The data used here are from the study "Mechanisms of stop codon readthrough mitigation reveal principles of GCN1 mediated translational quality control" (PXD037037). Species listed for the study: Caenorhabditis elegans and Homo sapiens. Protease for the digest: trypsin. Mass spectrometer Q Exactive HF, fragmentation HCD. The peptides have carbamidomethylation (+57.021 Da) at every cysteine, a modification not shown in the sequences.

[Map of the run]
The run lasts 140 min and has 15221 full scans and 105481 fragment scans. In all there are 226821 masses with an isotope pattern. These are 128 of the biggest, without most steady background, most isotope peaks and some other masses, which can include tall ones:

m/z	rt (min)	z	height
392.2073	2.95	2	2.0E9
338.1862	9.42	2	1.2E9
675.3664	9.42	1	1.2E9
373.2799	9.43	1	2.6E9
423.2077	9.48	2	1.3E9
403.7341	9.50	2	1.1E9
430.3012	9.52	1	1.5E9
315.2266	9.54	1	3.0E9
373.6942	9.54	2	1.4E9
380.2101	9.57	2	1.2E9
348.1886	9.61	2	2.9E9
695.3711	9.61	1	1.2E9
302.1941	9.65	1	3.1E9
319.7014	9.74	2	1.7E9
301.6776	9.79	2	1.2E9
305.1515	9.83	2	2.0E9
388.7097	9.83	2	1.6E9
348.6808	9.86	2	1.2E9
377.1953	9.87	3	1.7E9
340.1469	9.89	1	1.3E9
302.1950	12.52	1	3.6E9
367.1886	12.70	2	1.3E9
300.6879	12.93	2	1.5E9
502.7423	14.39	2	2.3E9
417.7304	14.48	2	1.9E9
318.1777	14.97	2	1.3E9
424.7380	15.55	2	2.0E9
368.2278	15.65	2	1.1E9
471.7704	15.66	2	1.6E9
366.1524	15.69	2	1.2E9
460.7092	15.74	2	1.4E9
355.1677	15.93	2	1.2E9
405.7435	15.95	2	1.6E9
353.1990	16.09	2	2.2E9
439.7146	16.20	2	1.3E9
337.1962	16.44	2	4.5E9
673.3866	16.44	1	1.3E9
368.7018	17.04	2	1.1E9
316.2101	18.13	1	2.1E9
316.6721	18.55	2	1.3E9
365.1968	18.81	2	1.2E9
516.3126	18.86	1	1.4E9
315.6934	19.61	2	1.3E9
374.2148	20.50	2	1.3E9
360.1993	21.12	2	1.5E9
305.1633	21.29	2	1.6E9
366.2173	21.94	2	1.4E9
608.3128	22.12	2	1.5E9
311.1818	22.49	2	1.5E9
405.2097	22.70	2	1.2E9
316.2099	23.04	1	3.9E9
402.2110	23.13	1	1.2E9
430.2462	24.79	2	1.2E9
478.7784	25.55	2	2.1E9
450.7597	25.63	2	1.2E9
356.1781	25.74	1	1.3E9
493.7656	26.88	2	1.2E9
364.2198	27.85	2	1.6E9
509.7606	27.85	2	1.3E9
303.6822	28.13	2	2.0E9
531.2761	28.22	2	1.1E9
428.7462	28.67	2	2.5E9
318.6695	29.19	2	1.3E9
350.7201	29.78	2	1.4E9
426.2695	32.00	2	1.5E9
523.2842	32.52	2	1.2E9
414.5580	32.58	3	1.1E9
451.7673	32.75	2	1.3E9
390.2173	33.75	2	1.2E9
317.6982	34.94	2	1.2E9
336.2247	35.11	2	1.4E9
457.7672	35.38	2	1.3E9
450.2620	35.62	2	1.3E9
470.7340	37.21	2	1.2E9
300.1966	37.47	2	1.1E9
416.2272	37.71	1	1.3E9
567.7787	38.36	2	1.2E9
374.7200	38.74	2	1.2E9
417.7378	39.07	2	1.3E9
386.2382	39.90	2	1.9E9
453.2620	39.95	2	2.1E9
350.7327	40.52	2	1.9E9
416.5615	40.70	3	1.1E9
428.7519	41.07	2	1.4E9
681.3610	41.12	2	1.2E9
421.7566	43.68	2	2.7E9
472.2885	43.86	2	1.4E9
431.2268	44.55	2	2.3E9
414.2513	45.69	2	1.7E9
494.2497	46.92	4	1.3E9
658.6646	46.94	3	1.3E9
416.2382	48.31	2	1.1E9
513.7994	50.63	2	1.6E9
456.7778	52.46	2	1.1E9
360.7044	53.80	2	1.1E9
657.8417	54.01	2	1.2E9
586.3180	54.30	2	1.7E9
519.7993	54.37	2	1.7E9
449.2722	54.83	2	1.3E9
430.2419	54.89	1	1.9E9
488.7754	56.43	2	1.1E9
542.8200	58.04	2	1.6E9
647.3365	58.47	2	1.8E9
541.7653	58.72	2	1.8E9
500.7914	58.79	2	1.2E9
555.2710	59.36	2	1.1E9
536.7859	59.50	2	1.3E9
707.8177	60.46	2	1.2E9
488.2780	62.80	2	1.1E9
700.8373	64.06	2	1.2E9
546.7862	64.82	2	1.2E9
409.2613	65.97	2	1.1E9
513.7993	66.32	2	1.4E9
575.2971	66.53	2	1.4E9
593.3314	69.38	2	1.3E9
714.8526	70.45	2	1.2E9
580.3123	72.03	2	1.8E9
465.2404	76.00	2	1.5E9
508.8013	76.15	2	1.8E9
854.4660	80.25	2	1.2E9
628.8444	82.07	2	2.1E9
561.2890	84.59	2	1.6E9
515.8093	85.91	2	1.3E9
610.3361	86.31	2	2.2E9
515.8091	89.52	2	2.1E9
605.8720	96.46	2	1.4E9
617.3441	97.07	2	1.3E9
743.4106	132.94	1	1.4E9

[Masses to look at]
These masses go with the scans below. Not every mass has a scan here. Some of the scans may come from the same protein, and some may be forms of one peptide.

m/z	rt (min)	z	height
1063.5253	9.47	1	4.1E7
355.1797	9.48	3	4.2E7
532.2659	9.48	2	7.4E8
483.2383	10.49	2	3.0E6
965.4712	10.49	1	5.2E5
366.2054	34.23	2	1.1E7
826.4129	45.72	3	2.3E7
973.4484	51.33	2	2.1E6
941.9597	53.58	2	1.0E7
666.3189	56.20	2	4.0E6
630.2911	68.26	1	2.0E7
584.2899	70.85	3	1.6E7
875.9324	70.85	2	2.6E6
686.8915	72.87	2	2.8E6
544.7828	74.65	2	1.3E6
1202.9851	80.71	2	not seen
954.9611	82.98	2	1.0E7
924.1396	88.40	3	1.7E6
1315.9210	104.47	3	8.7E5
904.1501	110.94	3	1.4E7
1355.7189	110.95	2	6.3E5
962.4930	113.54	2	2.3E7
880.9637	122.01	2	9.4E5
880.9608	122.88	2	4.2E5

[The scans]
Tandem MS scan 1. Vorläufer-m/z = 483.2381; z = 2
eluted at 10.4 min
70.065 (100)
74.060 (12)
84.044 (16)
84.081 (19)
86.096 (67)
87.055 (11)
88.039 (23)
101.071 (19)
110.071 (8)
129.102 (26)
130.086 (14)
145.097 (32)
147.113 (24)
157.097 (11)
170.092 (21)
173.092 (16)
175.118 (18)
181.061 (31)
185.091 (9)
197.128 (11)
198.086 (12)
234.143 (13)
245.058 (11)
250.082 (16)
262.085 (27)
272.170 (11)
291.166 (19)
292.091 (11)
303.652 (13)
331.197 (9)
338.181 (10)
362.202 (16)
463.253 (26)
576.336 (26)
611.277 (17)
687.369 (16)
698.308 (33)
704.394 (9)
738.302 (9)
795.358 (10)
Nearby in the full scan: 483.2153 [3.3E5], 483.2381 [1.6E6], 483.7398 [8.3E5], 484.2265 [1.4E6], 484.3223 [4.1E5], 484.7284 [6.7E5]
Best candidate: NM(ox)QLTAGSK
Reliability: 0.99
Could also be: n/a
Source protein: Pre-mRNA-splicing factor SPF27 (BCAS2, O75934, Homo sapiens)
Identified fragments: T immonium 74.06 | Q-NH3 immonium 84.04 | K-NH3 immonium 84.08 | L/I immonium 86.10 | a1 87.06 | Q immonium 101.07 | y1-H2O 129.10 | y1-NH3 130.09 | y1 147.11 | y4-NH3++ 173.09 | b2-CH4SO 198.09 | y2 234.14 | b2-NH3 245.06 | b2 262.09 | y3 291.17 | y4 362.20 | y5 463.25 | y6 576.34 | y7-NH3 687.37 | y7 704.39

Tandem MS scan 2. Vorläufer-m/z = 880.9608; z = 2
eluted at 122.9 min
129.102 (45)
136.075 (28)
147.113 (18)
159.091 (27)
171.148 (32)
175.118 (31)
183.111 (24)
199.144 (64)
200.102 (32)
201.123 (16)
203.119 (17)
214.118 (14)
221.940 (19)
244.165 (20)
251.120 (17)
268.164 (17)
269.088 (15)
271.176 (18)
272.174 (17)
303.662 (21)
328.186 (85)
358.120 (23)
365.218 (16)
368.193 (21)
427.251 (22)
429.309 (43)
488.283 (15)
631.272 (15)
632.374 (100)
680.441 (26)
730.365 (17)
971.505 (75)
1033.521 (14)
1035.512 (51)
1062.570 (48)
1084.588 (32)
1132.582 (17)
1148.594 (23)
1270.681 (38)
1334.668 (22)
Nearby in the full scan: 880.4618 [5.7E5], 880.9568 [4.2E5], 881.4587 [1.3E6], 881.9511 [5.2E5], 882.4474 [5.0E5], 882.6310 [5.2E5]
Best candidate: VVEVWIGM(ox)TIEELAR
Reliability: 0.99
Could also be: n/a
Source protein: Translation initiation factor IF-2, mitochondrial (MTIF2, P46199, Homo sapiens)
Identified fragments: W immonium 159.09 | a2 171.15 | y1 175.12 | b2 199.14 | b3 328.19 | b4 427.25 | y4 488.28 | y9 1035.51 | y10 1148.59 | y11-CH4SO 1270.68 | y11 1334.67

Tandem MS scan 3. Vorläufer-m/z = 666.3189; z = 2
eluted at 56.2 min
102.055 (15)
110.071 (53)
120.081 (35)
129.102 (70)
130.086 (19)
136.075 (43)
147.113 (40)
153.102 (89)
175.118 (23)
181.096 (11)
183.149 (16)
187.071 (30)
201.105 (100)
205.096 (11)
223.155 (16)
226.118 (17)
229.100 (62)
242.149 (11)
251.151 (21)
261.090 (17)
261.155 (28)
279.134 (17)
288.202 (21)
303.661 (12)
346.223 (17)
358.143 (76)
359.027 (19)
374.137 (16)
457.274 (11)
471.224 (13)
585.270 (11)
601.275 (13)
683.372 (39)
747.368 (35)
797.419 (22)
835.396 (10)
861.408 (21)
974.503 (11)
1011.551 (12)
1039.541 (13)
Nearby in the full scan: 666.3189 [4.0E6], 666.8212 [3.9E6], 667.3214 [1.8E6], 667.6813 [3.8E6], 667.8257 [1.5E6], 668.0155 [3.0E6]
Best candidate: unassigned

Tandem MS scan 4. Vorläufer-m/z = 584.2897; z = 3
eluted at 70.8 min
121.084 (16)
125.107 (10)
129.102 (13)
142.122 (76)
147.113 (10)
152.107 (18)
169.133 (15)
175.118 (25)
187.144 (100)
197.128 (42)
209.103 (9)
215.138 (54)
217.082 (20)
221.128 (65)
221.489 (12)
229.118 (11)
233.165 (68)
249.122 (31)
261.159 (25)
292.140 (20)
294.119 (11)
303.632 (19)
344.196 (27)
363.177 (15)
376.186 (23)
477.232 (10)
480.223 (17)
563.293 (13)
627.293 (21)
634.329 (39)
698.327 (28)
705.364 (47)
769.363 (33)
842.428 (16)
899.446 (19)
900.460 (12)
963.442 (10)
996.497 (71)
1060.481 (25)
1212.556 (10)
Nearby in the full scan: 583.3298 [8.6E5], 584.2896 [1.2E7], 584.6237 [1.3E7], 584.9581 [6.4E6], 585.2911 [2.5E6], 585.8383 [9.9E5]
Best candidate: ITFLDTPGHAAFSAM(ox)R
Reliability: 0.99
Could also be: n/a
Source protein: Translation initiation factor IF-2, mitochondrial (MTIF2, P46199, Homo sapiens)
Identified fragments: y1 175.12 | a2 187.14 | b2-H2O 197.13 | b2 215.14 | PGH internal 292.14 | b3-H2O 344.20 | PGHA internal 363.18 | FLD internal 376.19 | TFLD internal 477.23 | y4 480.22 | y5-CH4SO 563.29 | y5 627.29 | y6-CH4SO 634.33 | y6 698.33 | y7-CH4SO 705.36 | y7 769.36 | y8-CH4SO 842.43 | y9-CH4SO 899.45 | y9 963.44 | y10-CH4SO 996.50

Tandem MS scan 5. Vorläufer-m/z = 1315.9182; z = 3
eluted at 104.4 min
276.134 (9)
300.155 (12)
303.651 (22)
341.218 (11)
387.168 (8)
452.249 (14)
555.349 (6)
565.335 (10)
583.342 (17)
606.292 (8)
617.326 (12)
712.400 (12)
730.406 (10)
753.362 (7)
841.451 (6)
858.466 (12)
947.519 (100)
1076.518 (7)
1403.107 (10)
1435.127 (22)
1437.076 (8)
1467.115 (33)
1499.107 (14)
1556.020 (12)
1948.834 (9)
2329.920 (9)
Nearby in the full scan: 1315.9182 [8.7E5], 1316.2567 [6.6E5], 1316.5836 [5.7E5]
Best candidate: not identified

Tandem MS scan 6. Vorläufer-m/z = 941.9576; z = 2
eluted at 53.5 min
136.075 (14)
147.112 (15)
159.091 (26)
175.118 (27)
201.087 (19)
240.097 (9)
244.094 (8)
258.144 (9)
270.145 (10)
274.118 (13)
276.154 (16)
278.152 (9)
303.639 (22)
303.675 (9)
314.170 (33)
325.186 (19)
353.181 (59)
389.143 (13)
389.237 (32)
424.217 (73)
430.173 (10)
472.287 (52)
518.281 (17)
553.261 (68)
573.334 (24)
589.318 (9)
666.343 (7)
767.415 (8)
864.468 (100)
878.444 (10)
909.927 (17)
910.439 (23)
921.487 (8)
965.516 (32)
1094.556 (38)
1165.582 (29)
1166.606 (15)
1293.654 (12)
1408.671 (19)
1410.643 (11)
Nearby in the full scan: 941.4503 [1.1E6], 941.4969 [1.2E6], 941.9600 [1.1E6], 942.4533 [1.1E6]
Best candidate: none found

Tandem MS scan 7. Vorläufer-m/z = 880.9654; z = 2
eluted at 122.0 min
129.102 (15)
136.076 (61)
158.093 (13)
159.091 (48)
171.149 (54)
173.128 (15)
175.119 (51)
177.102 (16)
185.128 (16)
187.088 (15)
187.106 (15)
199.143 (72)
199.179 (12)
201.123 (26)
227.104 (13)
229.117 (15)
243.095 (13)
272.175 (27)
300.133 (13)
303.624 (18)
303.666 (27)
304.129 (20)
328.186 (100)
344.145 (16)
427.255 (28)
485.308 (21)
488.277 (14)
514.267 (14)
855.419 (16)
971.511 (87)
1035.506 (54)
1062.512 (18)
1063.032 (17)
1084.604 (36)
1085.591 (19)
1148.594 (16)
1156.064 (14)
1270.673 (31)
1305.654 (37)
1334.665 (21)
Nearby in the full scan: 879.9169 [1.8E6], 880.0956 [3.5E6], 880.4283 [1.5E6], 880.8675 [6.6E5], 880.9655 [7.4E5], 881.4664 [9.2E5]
Same precursor as scan 2. Recurring here: that scan's b2, b3, b4, y1, y4, y9, y10 and y11.
Best candidate: VVEVWIGM(ox)TIEELAR
Reliability: 0.99
Could also be: n/a
Source protein: Translation initiation factor IF-2, mitochondrial (MTIF2, P46199, Homo sapiens)
Identified fragments: y1-NH3 158.09 | W immonium 159.09 | a2 171.15 | y1 175.12 | LA internal 185.13 | b2 199.14 | VE-CO internal 201.12 | VE internal 229.12 | b3 328.19 | b4 427.26 | y4 488.28 | VEVW internal 514.27 | y9-CH4SO 971.51 | y9 1035.51 | y10-CH4SO 1084.60 | y10 1148.59 | y11-CH4SO 1270.67 | y11 1334.67

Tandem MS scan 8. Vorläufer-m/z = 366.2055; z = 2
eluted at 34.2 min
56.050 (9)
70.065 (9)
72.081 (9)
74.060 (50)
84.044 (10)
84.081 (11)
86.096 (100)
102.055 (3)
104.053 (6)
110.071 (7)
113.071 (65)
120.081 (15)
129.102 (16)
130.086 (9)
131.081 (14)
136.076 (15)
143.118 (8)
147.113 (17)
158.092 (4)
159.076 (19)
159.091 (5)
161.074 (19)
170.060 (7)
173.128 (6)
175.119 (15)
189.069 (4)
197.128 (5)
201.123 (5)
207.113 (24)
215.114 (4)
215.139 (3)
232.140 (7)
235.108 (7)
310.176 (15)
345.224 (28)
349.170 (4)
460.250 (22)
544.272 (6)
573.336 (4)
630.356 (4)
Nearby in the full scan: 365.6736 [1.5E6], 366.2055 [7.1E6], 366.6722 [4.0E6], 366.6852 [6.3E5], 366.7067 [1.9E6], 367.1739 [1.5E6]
Best candidate: TGLDIGR
Reliability: 0.99
Could also be: n/a
Source protein: Mitochondrial transcription rescue factor 1 (MTRES1, Q9P0P8, Homo sapiens)
Identified fragments: a1 74.06 | L/I immonium 86.10 | a2 131.08 | y1-NH3 158.09 | b2 159.08 | y1 175.12 | y2-NH3 215.11 | y2 232.14 | y3 345.22 | y4 460.25 | y5 573.34 | y6 630.36

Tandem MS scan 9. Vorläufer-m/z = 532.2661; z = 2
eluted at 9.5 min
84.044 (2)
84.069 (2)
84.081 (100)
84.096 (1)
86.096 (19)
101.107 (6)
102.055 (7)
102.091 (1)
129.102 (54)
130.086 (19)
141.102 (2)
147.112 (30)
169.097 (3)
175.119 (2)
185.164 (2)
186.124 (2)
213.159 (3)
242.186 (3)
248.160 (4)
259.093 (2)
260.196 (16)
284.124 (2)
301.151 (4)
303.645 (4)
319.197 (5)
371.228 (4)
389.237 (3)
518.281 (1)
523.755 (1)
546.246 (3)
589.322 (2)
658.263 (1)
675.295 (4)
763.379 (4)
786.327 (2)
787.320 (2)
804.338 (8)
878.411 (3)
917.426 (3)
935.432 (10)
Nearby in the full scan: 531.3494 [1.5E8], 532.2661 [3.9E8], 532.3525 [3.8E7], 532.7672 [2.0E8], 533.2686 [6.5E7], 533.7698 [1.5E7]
Best candidate: KGDSSAEELK
Reliability: 0.99
Could also be: n/a
Source protein: Large ribosomal subunit protein eL13 (RPL13, P26373, Homo sapiens) (or a close relative)
Identified fragments: E-H2O immonium 84.04 | K-NH3 immonium 84.08 | L/I immonium 86.10 | a1 101.11 | E immonium 102.06 | y1-H2O 129.10 | y1-NH3 130.09 | y1 147.11 | b2-NH3 169.10 | b2 186.12 | y2-H2O 242.19 | EE internal 259.09 | y2 260.20 | b3-NH3 284.12 | b3 301.15 | y3-H2O 371.23 | y3 389.24 | y4 518.28 | precursor-NH3++ 523.76 | b6 546.25 | y5 589.32 | b7-NH3 658.26 | b7 675.30 | y7 763.38 | b8-H2O 786.33 | b8 804.34 | y8 878.41 | b9 917.43 | y9 935.43

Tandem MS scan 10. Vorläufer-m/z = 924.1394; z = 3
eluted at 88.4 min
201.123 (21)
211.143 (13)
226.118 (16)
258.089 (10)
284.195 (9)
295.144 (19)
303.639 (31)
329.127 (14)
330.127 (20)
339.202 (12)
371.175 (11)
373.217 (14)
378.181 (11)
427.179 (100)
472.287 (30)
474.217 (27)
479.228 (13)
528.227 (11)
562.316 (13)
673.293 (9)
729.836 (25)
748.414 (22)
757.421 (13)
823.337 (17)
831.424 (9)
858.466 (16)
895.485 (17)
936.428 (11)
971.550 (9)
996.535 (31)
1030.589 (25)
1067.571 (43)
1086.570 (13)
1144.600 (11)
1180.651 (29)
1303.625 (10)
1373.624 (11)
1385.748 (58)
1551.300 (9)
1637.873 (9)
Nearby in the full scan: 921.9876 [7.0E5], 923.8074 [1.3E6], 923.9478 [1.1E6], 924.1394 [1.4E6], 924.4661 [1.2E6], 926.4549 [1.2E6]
Best candidate: LPCAVEEHPVGEASILATFSVTEGKK isolated at M+1
Reliability: 0.90
Could also be: n/a
Source protein: Translation initiation factor IF-2, mitochondrial (MTIF2, P46199, Homo sapiens)
Identified fragments: b2 211.14 | PCA internal 329.13 | b3 371.18 | y5 562.32 | b14-H2O++ 729.84 | y7 748.41 | y8 895.49 | b8 936.43 | y9 996.54 | y10 1067.57 | y11 1180.65 | b25-NH3++ 1303.63 | y16 1637.87

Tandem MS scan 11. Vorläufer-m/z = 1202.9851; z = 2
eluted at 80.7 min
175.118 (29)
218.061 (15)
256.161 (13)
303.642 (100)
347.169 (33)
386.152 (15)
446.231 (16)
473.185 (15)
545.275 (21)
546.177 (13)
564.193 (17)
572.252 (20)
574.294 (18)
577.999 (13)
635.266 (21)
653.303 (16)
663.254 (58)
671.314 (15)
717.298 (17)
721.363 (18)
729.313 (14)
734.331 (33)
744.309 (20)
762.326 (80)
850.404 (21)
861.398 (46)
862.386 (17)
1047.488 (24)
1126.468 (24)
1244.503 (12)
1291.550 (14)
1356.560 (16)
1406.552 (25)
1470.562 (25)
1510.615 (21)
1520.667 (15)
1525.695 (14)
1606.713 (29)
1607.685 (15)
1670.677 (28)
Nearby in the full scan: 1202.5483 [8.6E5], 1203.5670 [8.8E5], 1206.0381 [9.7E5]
Best candidate: TGMDCGLSLDEDNM(ox)EFQVGDR
Reliability: 0.90
Could also be: n/a
Source protein: Translation initiation factor IF-2, mitochondrial (MTIF2, P46199, Homo sapiens)
Identified fragments: y1 175.12 | y3 347.17 | y4 446.23 | y5 574.29 | y6 721.36 | y7 850.40 | y9-CH4SO 1047.49 | y11-CH4SO 1291.55 | y12 1470.56 | y14 1670.68

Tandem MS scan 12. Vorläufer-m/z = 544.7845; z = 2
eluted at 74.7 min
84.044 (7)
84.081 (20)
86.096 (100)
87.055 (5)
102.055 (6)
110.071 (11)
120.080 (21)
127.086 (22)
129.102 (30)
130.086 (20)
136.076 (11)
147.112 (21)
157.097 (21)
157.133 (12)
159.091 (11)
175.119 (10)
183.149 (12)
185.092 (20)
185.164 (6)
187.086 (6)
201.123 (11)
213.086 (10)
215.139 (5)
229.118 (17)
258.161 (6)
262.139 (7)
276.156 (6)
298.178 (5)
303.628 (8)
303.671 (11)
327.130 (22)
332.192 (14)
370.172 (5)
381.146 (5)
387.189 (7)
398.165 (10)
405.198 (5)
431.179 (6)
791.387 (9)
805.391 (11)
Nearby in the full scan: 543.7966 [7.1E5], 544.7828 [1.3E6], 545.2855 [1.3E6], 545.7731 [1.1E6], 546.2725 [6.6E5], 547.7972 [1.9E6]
Best candidate: SPLSWIEEK
Reliability: 0.99
Could also be: n/a
Source protein: Biliverdin reductase A (BLVRA, P53004, Homo sapiens)
Identified fragments: E-H2O immonium 84.04 | K-NH3 immonium 84.08 | L/I immonium 86.10 | E immonium 102.06 | y1-H2O 129.10 | y1-NH3 130.09 | y1 147.11 | a2 157.10 | W immonium 159.09 | b2 185.09 | LS internal 201.12 | y2 276.16 | b3 298.18 | y3-H2O 387.19 | y3 405.20 | y6 791.39

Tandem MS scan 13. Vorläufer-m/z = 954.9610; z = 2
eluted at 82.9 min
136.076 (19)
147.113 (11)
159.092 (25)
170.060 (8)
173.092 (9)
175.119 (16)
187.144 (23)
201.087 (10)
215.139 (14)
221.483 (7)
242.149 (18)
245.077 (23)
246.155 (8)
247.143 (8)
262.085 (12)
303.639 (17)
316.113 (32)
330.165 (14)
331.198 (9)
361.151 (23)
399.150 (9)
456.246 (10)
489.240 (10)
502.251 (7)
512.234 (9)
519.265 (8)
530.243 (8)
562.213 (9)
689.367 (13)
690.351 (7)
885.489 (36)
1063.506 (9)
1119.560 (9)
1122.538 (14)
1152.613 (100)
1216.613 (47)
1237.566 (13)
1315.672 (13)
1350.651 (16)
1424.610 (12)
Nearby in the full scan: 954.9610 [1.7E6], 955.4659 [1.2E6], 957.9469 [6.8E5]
Best candidate: TIDEAYPSM(ox)PVGITGWR
Reliability: 0.99
Could also be: n/a
Source protein: Translation initiation factor IF-2, mitochondrial (MTIF2, P46199, Homo sapiens)
Identified fragments: Y immonium 136.08 | W immonium 159.09 | y1 175.12 | a2 187.14 | b2 215.14 | b3 330.17 | a5 502.25 | b5-H2O 512.23 | y4 519.27 | b5 530.24 | y6 689.37 | y8 885.49 | y10 1119.56 | y11-CH4SO 1152.61 | y11 1216.61 | y12-CH4SO 1315.67
Likely interfering peptide: AEDGSVIDYELIDQDAR (2+, m/z 954.94): b2 201.09 | y2 246.16 | b3 316.11 | y4 489.24 | y9 1122.54 | y10 1237.57 | y11 1350.65

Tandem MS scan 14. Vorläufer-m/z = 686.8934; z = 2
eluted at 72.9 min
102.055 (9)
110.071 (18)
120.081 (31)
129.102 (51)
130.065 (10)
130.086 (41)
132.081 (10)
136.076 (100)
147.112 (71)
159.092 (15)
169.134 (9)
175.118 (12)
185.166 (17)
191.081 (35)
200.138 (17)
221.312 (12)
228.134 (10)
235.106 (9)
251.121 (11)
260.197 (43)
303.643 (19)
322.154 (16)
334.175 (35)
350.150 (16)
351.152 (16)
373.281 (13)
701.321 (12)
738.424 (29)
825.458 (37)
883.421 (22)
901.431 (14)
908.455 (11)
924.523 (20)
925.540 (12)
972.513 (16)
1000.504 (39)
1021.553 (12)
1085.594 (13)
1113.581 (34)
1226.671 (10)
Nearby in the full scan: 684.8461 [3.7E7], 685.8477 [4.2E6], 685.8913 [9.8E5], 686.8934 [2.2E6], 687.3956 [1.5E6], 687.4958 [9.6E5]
Best candidate: ERDSNVLSVIIK
Reliability: 0.90
Could also be: n/a
Source protein: Translation initiation factor IF-2, mitochondrial (MTIF2, P46199, Homo sapiens)
Identified fragments: a1 102.06 | y1-H2O 129.10 | y1-NH3 130.09 | y1 147.11 | y2 260.20 | y3 373.28 | b6 701.32 | b8-H2O 883.42 | b8 901.43 | a9 972.51 | b9 1000.50 | a10 1085.59 | b10 1113.58 | b11 1226.67

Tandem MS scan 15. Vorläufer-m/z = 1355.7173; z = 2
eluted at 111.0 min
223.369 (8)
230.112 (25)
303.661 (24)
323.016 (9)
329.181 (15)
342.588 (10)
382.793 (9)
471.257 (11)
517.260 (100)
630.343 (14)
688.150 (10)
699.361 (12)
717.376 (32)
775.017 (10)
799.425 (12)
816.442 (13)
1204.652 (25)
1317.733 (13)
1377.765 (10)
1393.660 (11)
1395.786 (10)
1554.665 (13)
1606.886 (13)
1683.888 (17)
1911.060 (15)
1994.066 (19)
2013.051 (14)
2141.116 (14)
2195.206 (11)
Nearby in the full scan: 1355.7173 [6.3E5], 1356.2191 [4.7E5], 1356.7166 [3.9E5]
Best candidate: TQVAAVETGGITQHIGAFLVSLPSGEK
Reliability: 0.99
Could also be: n/a
Source protein: Translation initiation factor IF-2, mitochondrial (MTIF2, P46199, Homo sapiens)
Identified fragments: b2 230.11 | b3 329.18 | b5 471.26 | y5 517.26 | y6 630.34 | b7 699.36 | y7 717.38 | y8-NH3 799.43 | y8 816.44 | y12 1204.65 | y13 1317.73 | y16 1683.89 | b20 1994.07 | y21 2141.12

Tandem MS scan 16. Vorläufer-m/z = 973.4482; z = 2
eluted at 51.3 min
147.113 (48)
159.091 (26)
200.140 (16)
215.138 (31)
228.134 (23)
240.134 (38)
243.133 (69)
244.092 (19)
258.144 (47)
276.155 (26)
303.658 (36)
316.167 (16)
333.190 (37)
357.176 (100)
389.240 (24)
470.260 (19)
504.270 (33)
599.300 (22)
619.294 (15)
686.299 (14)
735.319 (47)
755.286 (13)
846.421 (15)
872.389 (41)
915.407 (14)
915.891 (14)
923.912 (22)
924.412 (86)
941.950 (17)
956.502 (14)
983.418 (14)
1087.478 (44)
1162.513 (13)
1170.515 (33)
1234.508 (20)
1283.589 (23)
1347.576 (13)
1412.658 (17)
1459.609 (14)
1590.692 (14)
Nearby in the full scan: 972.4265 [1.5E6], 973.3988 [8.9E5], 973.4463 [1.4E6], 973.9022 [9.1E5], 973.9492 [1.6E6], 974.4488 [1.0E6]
Best candidate: IENLELM(ox)SQHGCNAWK
Reliability: 0.99
Could also be: n/a
Source protein: Pre-mRNA-splicing factor SPF27 (BCAS2, O75934, Homo sapiens)
Identified fragments: y1 147.11 | W immonium 159.09 | NL-CO internal 200.14 | a2 215.14 | NL internal 228.13 | b2 243.13 | EN internal 244.09 | y2-NH3 316.17 | y2 333.19 | b3 357.18 | b4 470.26 | b5 599.30 | y6 735.32 | y7 872.39 | y8-NH3 983.42 | y9 1087.48 | y10-CH4SO 1170.52 | y10 1234.51 | y11-CH4SO 1283.59 | y11 1347.58 | y12-NH3 1459.61

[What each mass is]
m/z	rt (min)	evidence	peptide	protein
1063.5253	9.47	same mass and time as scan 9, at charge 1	KGDSSAEELK	RPL13 (or a close relative)
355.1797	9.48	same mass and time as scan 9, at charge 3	KGDSSAEELK	RPL13 (or a close relative)
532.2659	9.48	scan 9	KGDSSAEELK	RPL13 (or a close relative)
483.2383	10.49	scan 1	NM(ox)QLTAGSK	BCAS2
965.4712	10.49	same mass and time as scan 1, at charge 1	NM(ox)QLTAGSK	BCAS2
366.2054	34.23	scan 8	TGLDIGR	MTRES1
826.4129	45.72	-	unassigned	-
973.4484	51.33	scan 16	IENLELM(ox)SQHGCNAWK	BCAS2
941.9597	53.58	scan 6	unassigned	-
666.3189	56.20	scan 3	unassigned	-
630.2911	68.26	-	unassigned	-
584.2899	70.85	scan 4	ITFLDTPGHAAFSAM(ox)R	MTIF2
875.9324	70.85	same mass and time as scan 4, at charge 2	ITFLDTPGHAAFSAM(ox)R	MTIF2
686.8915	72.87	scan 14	ERDSNVLSVIIK	MTIF2
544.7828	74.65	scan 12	SPLSWIEEK	BLVRA
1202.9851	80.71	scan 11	TGMDCGLSLDEDNM(ox)EFQVGDR	MTIF2
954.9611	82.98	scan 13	TIDEAYPSM(ox)PVGITGWR	MTIF2
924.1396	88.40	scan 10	LPCAVEEHPVGEASILATFSVTEGKK isolated at M+1	MTIF2
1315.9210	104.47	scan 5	unassigned	-
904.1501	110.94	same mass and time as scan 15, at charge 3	TQVAAVETGGITQHIGAFLVSLPSGEK	MTIF2
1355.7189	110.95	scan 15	TQVAAVETGGITQHIGAFLVSLPSGEK	MTIF2
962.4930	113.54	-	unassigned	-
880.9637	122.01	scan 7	VVEVWIGM(ox)TIEELAR	MTIF2
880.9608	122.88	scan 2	VVEVWIGM(ox)TIEELAR	MTIF2

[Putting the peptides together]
- Scans 1 and 16: 2 peptides of Pre-mRNA-splicing factor SPF27 (BCAS2, O75934, Homo sapiens). These scans cover residues 121-136 and 169-177 of its 225 residues.
- Scans 2, 4, 7, 10, 11, 13, 14 and 15: 7 peptides of Translation initiation factor IF-2, mitochondrial (MTIF2, P46199, Homo sapiens). These scans cover residues 90-104, 203-245, 406-422, 510-521, 614-639 and 688-708 of its 727 residues.